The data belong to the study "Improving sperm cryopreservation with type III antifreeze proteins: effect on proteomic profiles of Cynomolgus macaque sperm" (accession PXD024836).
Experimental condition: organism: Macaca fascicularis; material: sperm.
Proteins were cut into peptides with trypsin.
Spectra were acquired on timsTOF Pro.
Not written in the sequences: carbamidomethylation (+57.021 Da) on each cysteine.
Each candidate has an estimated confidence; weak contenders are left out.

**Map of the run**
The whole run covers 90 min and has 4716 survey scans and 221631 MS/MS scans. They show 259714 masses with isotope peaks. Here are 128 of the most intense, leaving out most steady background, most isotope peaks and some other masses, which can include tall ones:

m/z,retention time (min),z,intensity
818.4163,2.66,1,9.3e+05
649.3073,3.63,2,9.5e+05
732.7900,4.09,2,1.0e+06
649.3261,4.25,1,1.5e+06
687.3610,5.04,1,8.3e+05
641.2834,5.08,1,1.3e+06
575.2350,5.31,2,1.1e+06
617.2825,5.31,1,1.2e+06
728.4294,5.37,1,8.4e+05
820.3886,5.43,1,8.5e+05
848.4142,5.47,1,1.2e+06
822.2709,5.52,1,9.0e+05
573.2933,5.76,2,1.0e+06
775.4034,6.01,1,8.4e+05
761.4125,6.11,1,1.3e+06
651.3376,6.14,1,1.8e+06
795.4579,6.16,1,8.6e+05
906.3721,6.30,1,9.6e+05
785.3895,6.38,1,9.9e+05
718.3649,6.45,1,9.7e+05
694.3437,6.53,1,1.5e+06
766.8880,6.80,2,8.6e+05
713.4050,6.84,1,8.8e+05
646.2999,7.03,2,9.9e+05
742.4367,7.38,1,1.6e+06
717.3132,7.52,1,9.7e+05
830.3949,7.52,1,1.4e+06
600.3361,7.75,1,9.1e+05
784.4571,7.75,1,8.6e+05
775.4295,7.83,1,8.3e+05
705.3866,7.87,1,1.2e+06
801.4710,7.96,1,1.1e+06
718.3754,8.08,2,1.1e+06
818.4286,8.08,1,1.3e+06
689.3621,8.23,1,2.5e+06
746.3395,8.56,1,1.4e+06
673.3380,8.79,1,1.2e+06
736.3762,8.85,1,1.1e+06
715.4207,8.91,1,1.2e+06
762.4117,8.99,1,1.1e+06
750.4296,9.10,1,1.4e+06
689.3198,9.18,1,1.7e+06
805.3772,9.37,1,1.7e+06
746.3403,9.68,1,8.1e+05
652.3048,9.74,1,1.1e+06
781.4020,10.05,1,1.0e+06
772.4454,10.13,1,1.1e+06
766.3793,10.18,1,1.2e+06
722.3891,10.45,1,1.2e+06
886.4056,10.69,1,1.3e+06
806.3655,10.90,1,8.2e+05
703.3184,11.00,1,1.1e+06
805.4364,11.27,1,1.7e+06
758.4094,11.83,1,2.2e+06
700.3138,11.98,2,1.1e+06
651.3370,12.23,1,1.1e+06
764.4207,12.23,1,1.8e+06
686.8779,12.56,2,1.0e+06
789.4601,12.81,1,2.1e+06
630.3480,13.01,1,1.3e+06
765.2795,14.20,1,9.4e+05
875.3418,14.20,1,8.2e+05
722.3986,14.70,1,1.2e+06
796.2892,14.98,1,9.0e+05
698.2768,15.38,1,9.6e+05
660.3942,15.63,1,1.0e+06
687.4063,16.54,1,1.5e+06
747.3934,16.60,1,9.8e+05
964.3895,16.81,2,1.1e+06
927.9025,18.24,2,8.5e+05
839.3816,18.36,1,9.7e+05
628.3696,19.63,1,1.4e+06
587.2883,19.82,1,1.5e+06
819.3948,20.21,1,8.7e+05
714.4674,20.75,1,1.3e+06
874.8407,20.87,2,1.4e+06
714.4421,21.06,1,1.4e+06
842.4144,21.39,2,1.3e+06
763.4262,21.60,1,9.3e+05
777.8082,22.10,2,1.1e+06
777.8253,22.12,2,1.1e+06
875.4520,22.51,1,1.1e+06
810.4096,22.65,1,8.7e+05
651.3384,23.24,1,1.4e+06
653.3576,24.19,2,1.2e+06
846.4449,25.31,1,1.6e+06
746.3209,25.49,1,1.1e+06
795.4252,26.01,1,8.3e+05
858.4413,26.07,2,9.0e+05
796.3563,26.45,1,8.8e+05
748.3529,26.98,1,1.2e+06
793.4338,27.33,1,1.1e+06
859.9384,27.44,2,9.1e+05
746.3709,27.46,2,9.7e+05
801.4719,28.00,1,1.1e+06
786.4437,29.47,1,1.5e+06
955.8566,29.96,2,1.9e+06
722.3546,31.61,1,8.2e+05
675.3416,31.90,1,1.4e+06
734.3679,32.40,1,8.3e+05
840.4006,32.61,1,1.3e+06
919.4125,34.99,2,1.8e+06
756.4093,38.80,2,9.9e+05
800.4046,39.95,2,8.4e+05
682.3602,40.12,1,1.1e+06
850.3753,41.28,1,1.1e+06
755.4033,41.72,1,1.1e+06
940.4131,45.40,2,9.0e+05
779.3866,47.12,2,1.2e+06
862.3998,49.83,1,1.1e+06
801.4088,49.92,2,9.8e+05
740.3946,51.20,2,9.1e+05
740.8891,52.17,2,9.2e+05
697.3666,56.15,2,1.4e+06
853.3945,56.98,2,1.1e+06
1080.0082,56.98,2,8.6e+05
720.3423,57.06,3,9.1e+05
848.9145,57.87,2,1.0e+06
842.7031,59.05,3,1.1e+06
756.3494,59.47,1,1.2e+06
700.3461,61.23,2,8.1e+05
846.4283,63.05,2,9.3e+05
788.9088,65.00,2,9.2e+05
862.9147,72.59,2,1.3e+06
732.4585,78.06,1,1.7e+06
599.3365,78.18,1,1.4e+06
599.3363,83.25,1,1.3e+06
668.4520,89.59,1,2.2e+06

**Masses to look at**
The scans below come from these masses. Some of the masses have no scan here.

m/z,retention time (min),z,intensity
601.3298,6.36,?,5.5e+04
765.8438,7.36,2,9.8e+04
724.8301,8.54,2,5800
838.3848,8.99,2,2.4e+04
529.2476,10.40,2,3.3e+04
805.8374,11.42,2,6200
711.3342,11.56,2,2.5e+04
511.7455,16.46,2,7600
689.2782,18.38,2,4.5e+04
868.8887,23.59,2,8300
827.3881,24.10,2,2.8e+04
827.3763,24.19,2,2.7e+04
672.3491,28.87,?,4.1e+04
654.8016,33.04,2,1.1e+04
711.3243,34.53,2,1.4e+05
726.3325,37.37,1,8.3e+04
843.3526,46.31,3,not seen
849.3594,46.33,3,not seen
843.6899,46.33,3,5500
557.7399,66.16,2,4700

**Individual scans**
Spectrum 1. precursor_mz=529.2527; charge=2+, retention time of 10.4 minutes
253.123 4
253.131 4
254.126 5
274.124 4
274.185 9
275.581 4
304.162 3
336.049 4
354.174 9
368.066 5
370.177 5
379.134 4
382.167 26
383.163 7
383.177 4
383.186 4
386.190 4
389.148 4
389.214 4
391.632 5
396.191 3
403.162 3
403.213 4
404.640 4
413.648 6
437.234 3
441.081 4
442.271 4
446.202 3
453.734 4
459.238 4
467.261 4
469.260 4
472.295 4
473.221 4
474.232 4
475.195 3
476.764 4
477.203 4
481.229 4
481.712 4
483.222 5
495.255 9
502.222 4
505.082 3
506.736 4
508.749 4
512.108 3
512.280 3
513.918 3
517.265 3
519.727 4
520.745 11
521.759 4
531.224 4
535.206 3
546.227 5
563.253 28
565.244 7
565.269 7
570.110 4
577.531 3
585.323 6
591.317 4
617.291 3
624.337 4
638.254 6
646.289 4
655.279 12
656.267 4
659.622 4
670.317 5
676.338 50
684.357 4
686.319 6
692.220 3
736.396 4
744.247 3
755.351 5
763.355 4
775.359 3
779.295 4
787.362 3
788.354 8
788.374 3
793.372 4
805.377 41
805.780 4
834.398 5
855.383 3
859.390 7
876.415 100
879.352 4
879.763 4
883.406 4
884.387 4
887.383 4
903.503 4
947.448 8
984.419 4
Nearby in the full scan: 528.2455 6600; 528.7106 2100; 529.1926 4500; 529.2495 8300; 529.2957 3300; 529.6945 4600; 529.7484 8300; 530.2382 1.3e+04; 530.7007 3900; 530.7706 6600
Best match: not identified

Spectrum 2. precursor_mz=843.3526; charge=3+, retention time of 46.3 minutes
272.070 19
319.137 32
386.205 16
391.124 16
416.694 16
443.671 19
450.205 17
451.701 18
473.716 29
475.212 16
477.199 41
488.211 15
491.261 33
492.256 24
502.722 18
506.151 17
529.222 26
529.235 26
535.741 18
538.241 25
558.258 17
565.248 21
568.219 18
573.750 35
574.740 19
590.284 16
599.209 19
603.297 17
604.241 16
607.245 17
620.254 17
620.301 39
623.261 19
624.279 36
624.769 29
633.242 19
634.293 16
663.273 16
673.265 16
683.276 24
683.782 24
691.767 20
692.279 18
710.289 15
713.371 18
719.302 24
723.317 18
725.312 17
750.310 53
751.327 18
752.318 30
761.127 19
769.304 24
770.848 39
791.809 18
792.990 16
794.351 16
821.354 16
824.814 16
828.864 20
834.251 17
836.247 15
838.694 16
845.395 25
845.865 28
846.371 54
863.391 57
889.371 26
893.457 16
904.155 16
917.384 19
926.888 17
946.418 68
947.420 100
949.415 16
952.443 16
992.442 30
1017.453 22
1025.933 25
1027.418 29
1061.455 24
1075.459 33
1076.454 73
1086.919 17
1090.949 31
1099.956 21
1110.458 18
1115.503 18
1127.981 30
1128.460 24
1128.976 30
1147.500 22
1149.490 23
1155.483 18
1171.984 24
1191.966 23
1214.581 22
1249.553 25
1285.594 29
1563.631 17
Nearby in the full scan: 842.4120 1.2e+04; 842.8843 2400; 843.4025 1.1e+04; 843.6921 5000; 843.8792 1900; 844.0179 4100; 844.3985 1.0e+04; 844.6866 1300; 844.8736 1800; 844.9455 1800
Best match: WSGFSGGAIECETAENT(-h2o)EECIAK 0.45; or WSGFSGGAIECETAENTE(-h2o)ECIAK 0.25
Identified fragments (best match):
* 391.12 = int(CET)
* 416.69 = y7²⁺
* 473.72 = y8²⁺
* 491.26 = y4
* 529.24 = y9-H2O²⁺
* 538.24 = y9²⁺
* 565.25 = b5
* 573.75 = y10²⁺
* 604.24 = b6-H2O
* 620.30 = y5
* 624.28 = y11²⁺
* 750.31 = b8
* 752.32 = y21³⁺
* 824.81 = y14-NH3²⁺
* 845.40 = b9-H2O
* 863.39 = b9
* 946.42 = y8
* 992.44 = b10
* 1025.93 = y19²⁺
* 1075.46 = y9
* 1090.95 = y20-NH3²⁺
* 1127.98 = y21²⁺

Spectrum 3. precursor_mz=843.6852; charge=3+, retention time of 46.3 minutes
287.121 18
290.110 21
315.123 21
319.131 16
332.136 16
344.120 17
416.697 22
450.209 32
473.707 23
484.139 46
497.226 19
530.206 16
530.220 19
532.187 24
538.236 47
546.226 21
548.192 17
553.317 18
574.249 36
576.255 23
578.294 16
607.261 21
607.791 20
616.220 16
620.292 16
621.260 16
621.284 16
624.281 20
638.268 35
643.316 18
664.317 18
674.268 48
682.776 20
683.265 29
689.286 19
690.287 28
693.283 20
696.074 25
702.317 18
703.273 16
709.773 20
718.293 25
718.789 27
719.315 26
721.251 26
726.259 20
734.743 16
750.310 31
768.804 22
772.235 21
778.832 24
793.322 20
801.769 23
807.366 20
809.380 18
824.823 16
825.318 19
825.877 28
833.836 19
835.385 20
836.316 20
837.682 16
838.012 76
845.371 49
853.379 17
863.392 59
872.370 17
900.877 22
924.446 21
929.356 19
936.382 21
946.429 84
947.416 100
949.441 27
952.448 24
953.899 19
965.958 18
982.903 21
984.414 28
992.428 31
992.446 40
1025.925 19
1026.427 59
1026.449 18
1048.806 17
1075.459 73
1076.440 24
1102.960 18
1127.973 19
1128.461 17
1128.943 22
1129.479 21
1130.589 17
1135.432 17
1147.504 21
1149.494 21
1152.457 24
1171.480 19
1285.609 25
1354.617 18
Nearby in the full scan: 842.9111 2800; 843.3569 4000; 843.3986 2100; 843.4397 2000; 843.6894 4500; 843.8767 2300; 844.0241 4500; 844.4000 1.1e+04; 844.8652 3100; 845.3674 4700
Best match: no reliable match

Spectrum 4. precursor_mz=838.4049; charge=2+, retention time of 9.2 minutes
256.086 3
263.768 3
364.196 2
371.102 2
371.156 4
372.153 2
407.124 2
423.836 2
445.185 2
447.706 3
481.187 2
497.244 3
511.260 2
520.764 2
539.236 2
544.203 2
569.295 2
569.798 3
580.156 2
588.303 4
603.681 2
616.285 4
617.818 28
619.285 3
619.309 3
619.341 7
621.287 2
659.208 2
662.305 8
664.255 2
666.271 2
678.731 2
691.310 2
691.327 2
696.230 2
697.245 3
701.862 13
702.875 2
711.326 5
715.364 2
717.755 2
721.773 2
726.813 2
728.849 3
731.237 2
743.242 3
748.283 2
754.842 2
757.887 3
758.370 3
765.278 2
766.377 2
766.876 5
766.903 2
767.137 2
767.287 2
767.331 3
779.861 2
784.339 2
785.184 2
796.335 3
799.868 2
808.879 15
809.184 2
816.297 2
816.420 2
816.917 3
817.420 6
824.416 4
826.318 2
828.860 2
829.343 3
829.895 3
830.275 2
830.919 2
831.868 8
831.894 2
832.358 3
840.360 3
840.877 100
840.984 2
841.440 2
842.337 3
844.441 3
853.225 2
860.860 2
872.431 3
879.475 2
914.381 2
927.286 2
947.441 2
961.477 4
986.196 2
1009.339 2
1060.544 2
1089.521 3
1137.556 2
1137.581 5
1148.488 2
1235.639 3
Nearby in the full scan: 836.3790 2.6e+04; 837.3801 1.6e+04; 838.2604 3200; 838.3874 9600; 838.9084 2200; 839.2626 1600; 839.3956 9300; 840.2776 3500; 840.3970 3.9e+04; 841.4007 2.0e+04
Best match: (carb)-TEPAPPPAGAKPQEDK 0.85
Identified fragments:
* 256.09 = b2-H2O
* 371.16 = b3
* 520.76 = y10²⁺
* 539.24 = b5
* 569.30 = y11²⁺
* 569.80 = y11²⁺ isotope
* 616.29 = y5
* 617.82 = y12²⁺
* 701.86 = y14²⁺
* 757.89 = y15-NH3²⁺
* 766.38 = y15²⁺
* 829.90 = precursor-NH3²⁺
* 872.43 = y8
* 1060.54 = b11
* 1137.58 = y11

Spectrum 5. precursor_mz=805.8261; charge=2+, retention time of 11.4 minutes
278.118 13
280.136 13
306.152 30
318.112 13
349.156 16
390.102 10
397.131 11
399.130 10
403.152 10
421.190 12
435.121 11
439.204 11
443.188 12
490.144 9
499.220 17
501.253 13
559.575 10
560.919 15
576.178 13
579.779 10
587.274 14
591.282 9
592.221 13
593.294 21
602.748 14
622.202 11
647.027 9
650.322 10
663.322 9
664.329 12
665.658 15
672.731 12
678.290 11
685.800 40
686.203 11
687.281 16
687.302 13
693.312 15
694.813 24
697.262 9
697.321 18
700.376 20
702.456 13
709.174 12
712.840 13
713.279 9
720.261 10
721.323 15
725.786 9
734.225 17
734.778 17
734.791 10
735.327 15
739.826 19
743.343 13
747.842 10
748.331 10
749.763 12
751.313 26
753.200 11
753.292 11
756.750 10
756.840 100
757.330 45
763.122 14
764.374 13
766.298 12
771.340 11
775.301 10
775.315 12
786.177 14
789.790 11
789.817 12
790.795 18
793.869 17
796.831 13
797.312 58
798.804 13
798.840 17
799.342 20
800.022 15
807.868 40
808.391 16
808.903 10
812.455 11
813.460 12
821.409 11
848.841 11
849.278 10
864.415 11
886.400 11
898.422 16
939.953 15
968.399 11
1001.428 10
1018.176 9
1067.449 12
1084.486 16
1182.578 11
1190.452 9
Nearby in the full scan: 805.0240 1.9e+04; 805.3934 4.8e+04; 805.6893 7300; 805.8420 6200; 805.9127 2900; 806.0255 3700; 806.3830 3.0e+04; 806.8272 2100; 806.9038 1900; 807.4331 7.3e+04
Best match: AAHS(ph)EGNTTAGLDMR 0.85
Identified fragments:
* 280.14 = b3
* 306.15 = y2
* 349.16 = b4-H3PO4
* 421.19 = y3
* 576.18 = b5
* 591.28 = y5
* 685.80 = y13-H3PO4²⁺
* 721.32 = y14-H3PO4²⁺
* 725.79 = y13-H2O²⁺
* 734.79 = y13²⁺
* 756.84 = precursor-H3PO4²⁺
* 796.83 = precursor-H2O²⁺
* 797.31 = precursor-NH3²⁺
* 864.42 = y8
* 1190.45 = b12

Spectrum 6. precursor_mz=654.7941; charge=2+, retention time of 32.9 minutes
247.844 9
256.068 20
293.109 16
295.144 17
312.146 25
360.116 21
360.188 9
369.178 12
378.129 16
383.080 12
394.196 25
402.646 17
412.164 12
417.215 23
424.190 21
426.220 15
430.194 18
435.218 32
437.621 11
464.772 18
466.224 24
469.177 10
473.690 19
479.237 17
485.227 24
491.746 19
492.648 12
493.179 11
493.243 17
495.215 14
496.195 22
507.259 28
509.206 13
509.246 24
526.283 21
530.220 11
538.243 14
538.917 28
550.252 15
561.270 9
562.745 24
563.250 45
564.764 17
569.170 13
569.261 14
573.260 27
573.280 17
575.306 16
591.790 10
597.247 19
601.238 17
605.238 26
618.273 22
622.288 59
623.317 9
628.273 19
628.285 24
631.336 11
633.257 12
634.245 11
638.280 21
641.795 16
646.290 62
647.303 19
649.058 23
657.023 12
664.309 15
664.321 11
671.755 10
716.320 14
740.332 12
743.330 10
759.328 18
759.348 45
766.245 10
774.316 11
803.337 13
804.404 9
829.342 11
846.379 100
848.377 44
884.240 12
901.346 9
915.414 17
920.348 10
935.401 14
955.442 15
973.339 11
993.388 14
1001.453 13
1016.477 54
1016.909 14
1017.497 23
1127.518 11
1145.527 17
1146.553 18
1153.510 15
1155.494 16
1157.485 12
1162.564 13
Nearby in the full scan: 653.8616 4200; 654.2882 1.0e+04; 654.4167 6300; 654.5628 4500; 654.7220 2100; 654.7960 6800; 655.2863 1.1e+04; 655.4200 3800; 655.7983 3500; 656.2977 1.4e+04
Best match: YEGISHDFQGR 0.99
Identified fragments:
* 293.11 = b2
* 507.26 = y4
* 530.22 = b9-H2O²⁺
* 550.25 = b5
* 564.76 = y10-NH3²⁺
* 573.28 = y10²⁺
* 622.29 = y5
* 646.29 = precursor-NH3²⁺
* 759.35 = y6
* 829.34 = y7-NH3
* 846.38 = y7
* 1016.48 = y9
* 1127.52 = y10-H2O
* 1145.53 = y10

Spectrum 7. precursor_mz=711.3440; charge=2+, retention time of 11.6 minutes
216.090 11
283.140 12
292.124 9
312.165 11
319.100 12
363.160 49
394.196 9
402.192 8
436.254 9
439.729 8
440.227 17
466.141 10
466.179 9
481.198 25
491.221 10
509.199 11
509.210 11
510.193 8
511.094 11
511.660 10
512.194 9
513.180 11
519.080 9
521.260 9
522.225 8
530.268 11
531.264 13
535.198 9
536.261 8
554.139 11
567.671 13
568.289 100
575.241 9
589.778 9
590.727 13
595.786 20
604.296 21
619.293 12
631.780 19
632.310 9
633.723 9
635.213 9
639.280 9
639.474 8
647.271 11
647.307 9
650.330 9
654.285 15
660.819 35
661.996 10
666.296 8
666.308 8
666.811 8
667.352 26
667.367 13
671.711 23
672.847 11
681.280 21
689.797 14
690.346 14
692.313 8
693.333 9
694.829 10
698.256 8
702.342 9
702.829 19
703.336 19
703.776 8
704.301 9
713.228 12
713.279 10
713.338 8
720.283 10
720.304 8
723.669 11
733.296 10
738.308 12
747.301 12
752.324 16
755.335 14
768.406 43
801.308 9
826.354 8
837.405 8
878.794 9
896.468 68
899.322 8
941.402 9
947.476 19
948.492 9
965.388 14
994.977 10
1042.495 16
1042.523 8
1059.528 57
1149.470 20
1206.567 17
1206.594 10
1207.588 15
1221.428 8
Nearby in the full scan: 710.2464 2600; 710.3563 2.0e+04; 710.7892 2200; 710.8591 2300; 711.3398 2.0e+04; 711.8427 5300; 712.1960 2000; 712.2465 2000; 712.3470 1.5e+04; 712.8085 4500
Best match: TNFYQTVQQHR 0.99
Identified fragments:
* 363.16 = b3
* 439.73 = y7-H2O²⁺
* 440.23 = y7-NH3²⁺
* 509.20 = b4-NH3
* 521.26 = y8-H2O²⁺
* 530.27 = y8²⁺
* 568.29 = y4
* 650.33 = y5-NH3
* 654.29 = b5
* 660.82 = y10²⁺
* 667.37 = y5
* 702.34 = precursor-H2O²⁺
* 702.83 = precursor-NH3²⁺
* 703.34 = precursor-NH3²⁺ isotope
* 738.31 = b6-NH3
* 755.34 = b6
* 768.41 = y6
* 896.47 = y7
* 1042.50 = y8-NH3
* 1059.53 = y8
* 1206.59 = y9

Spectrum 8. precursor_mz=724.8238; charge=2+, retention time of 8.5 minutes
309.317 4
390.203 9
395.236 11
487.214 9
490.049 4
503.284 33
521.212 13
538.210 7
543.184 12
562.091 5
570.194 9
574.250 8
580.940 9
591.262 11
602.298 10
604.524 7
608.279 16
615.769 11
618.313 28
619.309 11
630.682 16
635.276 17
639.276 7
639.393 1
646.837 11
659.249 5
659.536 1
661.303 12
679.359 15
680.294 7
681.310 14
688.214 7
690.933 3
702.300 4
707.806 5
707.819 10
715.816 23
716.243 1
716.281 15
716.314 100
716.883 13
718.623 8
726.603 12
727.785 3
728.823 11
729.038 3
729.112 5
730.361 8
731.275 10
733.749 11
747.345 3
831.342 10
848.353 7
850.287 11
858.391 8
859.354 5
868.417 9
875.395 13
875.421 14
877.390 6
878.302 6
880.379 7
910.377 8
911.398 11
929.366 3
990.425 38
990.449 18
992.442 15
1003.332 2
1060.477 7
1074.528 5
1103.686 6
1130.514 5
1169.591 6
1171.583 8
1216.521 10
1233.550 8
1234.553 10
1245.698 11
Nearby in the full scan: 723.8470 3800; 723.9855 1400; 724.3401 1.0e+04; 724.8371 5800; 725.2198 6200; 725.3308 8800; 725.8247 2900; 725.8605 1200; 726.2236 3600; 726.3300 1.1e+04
Best match: SQDKDQEDLQSR 0.99
Identified fragments:
* 390.20 = y3
* 487.21 = y8-NH3²⁺
* 503.28 = y4
* 574.25 = b5
* 608.28 = y10-H2O²⁺
* 618.31 = y5
* 681.31 = y11²⁺
* 702.30 = b6
* 715.82 = precursor-H2O²⁺
* 716.31 = precursor-NH3²⁺
* 747.35 = y6
* 831.34 = b7
* 858.39 = y7-NH3
* 875.42 = y7
* 929.37 = b8-NH3
* 990.45 = y8
* 1216.52 = y10-NH3
* 1233.55 = y10
* 1234.55 = y10 isotope

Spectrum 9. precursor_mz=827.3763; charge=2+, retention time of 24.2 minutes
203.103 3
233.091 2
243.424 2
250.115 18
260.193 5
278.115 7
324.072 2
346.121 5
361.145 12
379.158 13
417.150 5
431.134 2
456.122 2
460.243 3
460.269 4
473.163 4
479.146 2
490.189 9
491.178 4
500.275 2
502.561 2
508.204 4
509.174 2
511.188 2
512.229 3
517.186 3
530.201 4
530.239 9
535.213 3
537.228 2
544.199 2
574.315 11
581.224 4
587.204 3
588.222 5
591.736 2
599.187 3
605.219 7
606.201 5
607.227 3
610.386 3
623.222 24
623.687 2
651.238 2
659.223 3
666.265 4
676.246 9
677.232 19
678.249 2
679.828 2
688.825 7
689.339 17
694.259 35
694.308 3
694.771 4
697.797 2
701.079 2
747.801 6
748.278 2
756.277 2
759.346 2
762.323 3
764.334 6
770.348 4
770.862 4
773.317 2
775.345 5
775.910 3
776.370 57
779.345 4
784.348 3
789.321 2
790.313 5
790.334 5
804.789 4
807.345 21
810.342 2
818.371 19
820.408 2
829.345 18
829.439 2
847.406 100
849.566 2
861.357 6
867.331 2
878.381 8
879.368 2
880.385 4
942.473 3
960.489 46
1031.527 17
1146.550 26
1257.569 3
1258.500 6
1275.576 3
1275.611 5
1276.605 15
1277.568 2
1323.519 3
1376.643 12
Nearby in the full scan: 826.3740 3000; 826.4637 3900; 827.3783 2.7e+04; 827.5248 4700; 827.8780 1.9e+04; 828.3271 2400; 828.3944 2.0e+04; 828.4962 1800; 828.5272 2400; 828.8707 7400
Best match: NYTEDAIASDNEAIK 0.99
Identified fragments:
* 250.12 = a2
* 260.19 = y2
* 278.12 = b2
* 346.12 = int(TED)
* 361.15 = b3-H2O
* 379.16 = b3
* 460.27 = y4
* 490.19 = b4-H2O
* 491.18 = b4-NH3
* 508.20 = b4
* 574.32 = y5
* 605.22 = b5-H2O
* 606.20 = b5-NH3
* 623.22 = b5
* 666.27 = a6
* 676.25 = b6-H2O
* 677.23 = b6-NH3
* 688.83 = y13²⁺
* 689.34 = y6
* 694.26 = b6
* 759.35 = y7-NH3
* 770.35 = y14²⁺
* 776.37 = y7
* 779.35 = a7
* 790.31 = b7-NH3
* 807.35 = b7
* 818.37 = precursor-H2O²⁺
* 847.41 = y8
* 861.36 = b8-NH3
* 878.38 = b8
* 942.47 = y9-H2O
* 960.49 = y9
* 1031.53 = y10
* 1146.55 = y11
* 1257.57 = y12-H2O
* 1275.61 = y12
* 1323.52 = b12
* 1376.64 = y13

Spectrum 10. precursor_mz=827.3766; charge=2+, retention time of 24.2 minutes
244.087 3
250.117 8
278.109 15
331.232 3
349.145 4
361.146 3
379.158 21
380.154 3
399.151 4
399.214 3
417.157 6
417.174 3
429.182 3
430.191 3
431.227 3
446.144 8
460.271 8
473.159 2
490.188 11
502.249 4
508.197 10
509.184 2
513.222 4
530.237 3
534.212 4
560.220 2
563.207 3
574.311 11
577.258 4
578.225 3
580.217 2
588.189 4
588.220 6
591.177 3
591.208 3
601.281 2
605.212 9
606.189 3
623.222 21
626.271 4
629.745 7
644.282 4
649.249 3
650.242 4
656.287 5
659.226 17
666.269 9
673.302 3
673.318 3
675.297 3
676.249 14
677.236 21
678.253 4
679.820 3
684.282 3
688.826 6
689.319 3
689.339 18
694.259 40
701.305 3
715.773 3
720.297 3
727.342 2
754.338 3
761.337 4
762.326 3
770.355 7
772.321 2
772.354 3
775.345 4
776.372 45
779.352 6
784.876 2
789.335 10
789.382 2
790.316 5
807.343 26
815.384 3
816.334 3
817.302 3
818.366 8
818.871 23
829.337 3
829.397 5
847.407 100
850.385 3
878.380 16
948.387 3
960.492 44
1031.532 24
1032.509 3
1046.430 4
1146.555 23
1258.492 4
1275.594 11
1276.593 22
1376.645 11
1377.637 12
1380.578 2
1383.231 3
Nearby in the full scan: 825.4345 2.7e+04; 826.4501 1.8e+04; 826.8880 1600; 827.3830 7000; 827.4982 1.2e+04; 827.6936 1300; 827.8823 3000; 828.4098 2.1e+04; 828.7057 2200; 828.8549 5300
Same precursor as scan 9 and at about the same time. Recurring here: scan 9's y8, y9, y10, y11, y12, y13, y13²⁺ and y14²⁺.
Best match: NYTEDAIASDNEAIK 0.99
Identified fragments:
* 250.12 = a2
* 278.11 = b2
* 331.23 = y3
* 361.15 = b3-H2O
* 379.16 = b3
* 417.16 = int(TEDA)
* 460.27 = y4
* 490.19 = b4-H2O
* 508.20 = b4
* 509.18 = int(YTED)
* 574.31 = y5
* 605.21 = b5-H2O
* 606.19 = b5-NH3
* 623.22 = b5
* 666.27 = a6
* 676.25 = b6-H2O
* 677.24 = b6-NH3
* 679.82 = y13-H2O²⁺
* 688.83 = y13²⁺
* 689.34 = y6
* 694.26 = b6
* 761.34 = y14-H2O²⁺
* 770.36 = y14²⁺
* 776.37 = y7
* 779.35 = a7
* 789.34 = b7-H2O
* 790.32 = b7-NH3
* 807.34 = b7
* 818.37 = precursor-H2O²⁺
* 818.87 = precursor-NH3²⁺
* 829.40 = y8-H2O
* 847.41 = y8
* 850.39 = a8
* 878.38 = b8
* 948.39 = b9-NH3
* 960.49 = y9
* 1031.53 = y10
* 1146.56 = y11
* 1275.59 = y12
* 1376.65 = y13
* 1377.64 = y13 isotope

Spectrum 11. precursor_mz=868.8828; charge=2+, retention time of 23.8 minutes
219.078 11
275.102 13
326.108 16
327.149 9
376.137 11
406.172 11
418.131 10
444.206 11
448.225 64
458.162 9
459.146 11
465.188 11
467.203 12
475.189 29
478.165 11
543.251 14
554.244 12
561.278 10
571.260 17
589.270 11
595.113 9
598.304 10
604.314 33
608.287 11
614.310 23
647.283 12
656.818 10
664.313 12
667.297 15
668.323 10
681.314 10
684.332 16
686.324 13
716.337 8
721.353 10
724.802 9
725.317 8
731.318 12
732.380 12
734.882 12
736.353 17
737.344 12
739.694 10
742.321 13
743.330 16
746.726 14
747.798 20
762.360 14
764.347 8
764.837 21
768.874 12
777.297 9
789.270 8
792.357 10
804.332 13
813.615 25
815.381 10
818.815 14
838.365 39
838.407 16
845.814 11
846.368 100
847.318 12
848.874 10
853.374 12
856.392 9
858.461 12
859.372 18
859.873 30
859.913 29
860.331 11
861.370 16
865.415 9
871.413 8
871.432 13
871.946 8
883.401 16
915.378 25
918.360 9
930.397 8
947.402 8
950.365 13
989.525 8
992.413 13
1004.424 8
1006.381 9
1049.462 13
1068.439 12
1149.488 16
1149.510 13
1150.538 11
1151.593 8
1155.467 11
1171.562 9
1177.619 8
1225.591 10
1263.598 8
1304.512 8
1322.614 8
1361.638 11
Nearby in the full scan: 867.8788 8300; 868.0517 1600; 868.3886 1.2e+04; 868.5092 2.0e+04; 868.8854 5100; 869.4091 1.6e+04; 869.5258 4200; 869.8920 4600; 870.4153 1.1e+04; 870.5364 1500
Best match: CSQVLCQEQGVCIR 0.50
Identified fragments:
* 448.23 = y3
* 458.16 = b4-NH3
* 475.19 = b4
* 571.26 = b5-NH3
* 604.31 = y5
* 681.31 = y11²⁺
* 732.38 = y6
* 736.35 = y12-H2O²⁺
* 859.87 = precursor-H2O²⁺
* 1149.51 = y9
* 1361.64 = y11

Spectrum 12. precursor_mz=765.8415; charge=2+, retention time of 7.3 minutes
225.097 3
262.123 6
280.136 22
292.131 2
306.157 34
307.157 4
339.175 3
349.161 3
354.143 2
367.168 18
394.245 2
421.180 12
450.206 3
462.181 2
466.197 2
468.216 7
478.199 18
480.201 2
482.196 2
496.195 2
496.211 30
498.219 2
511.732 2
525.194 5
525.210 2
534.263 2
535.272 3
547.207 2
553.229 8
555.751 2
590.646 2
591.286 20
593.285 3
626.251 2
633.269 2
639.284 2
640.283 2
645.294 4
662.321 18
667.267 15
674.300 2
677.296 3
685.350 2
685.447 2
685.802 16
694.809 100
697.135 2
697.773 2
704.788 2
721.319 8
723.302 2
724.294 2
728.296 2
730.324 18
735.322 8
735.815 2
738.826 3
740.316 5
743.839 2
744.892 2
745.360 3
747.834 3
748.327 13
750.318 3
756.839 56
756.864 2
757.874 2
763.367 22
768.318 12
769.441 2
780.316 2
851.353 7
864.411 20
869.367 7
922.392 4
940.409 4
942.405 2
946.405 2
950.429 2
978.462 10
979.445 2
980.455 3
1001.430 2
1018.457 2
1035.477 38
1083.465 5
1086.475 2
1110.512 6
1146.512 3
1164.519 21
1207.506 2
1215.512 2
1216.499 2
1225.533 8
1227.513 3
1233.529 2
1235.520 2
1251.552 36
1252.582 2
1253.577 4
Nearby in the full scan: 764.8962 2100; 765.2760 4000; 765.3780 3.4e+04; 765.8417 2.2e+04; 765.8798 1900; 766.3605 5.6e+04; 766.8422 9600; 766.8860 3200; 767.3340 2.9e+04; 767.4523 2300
Relative to scan 5, the neutral mass is about 79.97 Da lighter. Shared peaks include that scan's b3, y2, y3, y5 and y8. Moved by the same mass, divided by the ion's charge: that scan's b5 to 496.21, y13²⁺ to 694.81.
Best match: AAHSEGNTTAGLDMR 0.99
Identified fragments:
* 225.10 = int(HS)
* 262.12 = b3-H2O
* 280.14 = b3
* 306.16 = y2
* 339.18 = a4
* 349.16 = b4-H2O
* 367.17 = b4
* 421.18 = y3
* 468.22 = a5
* 478.20 = b5-H2O
* 496.21 = b5
* 534.26 = y4
* 553.23 = b6
* 555.75 = b12²⁺
* 591.29 = y5
* 645.29 = y6-NH3
* 662.32 = y6
* 667.27 = b7
* 685.80 = y13-H2O²⁺
* 694.81 = y13²⁺
* 721.32 = y14-H2O²⁺
* 730.32 = y14²⁺
* 745.36 = y7-H2O
* 750.32 = b8-H2O
* 756.84 = precursor-H2O²⁺
* 763.37 = y7
* 768.32 = b8
* 851.35 = b9-H2O
* 864.41 = y8
* 869.37 = b9
* 922.39 = b10-H2O
* 940.41 = b10
* 978.46 = y9
* 1018.46 = y10-NH3
* 1035.48 = y10
* 1110.51 = b12
* 1146.51 = y11-H2O
* 1164.52 = y11
* 1207.51 = b13-H2O
* 1225.53 = b13
* 1233.53 = y12-H2O
* 1251.55 = y12

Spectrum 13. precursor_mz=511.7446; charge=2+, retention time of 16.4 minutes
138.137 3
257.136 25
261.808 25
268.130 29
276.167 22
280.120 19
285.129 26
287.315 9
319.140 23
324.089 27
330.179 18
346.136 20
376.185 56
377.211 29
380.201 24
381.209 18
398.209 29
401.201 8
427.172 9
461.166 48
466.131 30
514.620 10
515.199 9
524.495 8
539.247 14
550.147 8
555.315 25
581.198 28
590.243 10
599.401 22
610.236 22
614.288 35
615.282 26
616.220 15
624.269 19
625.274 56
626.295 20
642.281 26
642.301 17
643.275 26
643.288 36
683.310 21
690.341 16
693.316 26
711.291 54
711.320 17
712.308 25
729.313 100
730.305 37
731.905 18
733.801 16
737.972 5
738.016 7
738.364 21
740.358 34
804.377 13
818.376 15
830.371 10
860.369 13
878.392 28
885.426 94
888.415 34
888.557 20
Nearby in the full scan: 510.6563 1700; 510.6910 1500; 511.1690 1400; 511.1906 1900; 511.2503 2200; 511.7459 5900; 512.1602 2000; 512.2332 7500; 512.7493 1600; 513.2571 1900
Best match: HFIDESFK 0.99
Identified fragments:
* 257.14 = a2
* 276.17 = y2-H2O
* 285.13 = b2
* 376.19 = int(FID)
* 380.20 = b3-H2O
* 381.21 = y3
* 398.21 = b3
* 614.29 = a5
* 624.27 = b5-H2O
* 625.27 = y5
* 642.28 = b5
* 729.31 = b6
* 738.36 = y6
* 885.43 = y7

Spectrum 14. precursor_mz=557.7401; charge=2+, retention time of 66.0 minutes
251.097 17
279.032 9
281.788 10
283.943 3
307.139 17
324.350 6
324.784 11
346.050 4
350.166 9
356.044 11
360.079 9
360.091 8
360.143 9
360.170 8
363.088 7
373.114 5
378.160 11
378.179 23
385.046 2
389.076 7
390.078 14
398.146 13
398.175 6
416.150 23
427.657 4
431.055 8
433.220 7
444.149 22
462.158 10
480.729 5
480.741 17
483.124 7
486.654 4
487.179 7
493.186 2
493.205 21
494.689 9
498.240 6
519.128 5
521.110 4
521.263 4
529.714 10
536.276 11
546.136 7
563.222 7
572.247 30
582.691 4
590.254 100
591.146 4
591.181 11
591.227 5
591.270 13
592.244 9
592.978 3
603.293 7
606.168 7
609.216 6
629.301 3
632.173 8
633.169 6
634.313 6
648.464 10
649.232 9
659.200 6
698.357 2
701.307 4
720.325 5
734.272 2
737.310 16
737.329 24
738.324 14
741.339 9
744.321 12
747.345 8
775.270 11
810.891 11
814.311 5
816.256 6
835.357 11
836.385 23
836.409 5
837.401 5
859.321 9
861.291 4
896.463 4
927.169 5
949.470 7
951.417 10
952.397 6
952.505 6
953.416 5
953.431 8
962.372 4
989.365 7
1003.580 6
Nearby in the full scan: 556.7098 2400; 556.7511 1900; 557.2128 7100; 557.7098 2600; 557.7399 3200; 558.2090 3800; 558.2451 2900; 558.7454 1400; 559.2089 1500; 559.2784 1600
Best match: YDVFPDACK 0.99
Identified fragments:
* 251.10 = a2
* 307.14 = y2
* 350.17 = a3
* 360.17 = y3-H2O
* 378.16 = b3
* 378.18 = y3
* 444.15 = int(PDAC)
* 493.21 = y4
* 572.25 = y5-H2O
* 590.25 = y5
* 737.31 = b6
* 737.33 = y6
* 836.41 = y7
* 951.42 = y8

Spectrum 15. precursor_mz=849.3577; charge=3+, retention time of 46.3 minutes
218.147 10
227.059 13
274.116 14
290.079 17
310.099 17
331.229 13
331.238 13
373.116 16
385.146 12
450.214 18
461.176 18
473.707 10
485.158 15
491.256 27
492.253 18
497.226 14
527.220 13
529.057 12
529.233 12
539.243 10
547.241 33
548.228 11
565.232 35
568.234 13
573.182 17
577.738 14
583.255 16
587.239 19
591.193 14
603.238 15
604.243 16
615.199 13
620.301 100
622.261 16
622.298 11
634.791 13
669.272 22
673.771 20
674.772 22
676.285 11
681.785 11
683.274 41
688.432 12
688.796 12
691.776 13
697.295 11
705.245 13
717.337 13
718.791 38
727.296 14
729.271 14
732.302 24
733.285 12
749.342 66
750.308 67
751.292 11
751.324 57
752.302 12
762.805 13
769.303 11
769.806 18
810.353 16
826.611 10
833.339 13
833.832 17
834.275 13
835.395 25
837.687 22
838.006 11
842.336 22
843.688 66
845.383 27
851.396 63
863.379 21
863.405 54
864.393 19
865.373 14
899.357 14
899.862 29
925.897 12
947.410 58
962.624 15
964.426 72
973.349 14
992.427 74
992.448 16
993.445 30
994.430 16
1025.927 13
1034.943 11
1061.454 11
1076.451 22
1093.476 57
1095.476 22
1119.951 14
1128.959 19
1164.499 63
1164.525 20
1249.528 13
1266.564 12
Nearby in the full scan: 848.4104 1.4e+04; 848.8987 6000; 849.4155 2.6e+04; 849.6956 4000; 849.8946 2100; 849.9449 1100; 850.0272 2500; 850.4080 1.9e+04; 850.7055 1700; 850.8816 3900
Best match: WSGFSGGAIECETAENTEECIAK 0.99
Identified fragments:
* 218.15 = y2
* 274.12 = b2
* 290.08 = int(EC)
* 331.24 = y3
* 473.71 = y8-H2O²⁺
* 491.26 = y4
* 547.24 = y9²⁺
* 565.23 = b5
* 604.24 = b6-H2O
* 620.30 = y5
* 622.26 = b6
* 688.80 = y12-H2O²⁺
* 732.30 = b8-H2O
* 749.34 = y6
* 750.31 = b8
* 769.30 = y13-NH3²⁺
* 769.81 = y13-NH3²⁺ isotope
* 833.34 = y14-H2O²⁺
* 833.83 = y14-NH3²⁺
* 842.34 = y14²⁺
* 843.69 = precursor-NH3³⁺
* 845.38 = b9-H2O
* 863.41 = b9
* 925.90 = y16-NH3²⁺
* 947.41 = y8-NH3
* 964.43 = y8
* 992.45 = b10
* 1025.93 = y19-H2O²⁺
* 1034.94 = y19²⁺
* 1076.45 = y9-NH3
* 1093.48 = y9
* 1164.53 = y10

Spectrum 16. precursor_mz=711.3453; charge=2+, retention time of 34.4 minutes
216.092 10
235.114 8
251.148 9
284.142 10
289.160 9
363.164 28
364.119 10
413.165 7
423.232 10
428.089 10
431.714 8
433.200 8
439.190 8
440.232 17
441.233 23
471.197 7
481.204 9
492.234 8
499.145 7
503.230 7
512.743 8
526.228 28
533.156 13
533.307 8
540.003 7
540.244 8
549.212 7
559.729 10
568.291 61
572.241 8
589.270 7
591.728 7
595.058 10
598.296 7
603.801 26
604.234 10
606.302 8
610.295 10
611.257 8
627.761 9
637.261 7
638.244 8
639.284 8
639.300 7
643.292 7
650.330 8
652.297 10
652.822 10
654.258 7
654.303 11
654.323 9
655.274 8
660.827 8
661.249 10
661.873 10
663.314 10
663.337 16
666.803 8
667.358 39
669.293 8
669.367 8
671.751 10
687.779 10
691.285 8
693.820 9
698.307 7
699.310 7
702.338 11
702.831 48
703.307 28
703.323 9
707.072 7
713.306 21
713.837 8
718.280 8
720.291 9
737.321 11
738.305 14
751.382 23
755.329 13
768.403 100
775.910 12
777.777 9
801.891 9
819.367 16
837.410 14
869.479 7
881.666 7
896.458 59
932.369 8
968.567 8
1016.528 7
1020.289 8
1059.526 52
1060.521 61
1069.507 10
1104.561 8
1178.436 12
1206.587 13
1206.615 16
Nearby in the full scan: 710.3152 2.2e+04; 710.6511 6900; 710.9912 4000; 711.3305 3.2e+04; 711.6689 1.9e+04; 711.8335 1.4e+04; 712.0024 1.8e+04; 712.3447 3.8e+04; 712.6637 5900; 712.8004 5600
The same precursor as scan 7, but 23 min later. The peaks in common include that scan's b6, y4, y5, y6, y7, y8, y9 and y10²⁺.
Best match: TNFYQTVQQHR 0.99
Identified fragments:
* 216.09 = b2
* 363.16 = b3
* 440.23 = y3
* 526.23 = b4
* 540.24 = int(FYQT)
* 568.29 = y4
* 603.80 = y9²⁺
* 637.26 = b5-NH3
* 650.33 = y5-NH3
* 652.30 = y10-NH3²⁺
* 660.83 = y10²⁺
* 667.36 = y5
* 702.34 = precursor-H2O²⁺
* 702.83 = precursor-NH3²⁺
* 737.32 = b6-H2O
* 738.31 = b6-NH3
* 751.38 = y6-NH3
* 755.33 = b6
* 768.40 = y6
* 896.46 = y7
* 1059.53 = y8
* 1060.52 = y8 isotope
* 1206.59 = y9

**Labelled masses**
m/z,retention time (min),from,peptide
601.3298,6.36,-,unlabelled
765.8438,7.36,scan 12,AAHSEGNTTAGLDMR
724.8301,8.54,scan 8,SQDKDQEDLQSR
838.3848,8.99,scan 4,(carb)-TEPAPPPAGAKPQEDK
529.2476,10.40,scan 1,unlabelled
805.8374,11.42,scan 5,AAHS(ph)EGNTTAGLDMR
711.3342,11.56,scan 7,TNFYQTVQQHR
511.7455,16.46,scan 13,HFIDESFK
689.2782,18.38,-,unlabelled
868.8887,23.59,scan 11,CSQVLCQEQGVCIR (uncertain)
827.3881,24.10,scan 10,NYTEDAIASDNEAIK
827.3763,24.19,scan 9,NYTEDAIASDNEAIK
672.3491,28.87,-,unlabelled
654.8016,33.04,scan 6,YEGISHDFQGR
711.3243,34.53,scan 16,TNFYQTVQQHR
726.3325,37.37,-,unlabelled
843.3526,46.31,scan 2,WSGFSGGAIECETAENT(-h2o)EECIAK (only a guess)
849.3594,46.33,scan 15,WSGFSGGAIECETAENTEECIAK
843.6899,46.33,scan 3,unlabelled
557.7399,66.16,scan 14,YDVFPDACK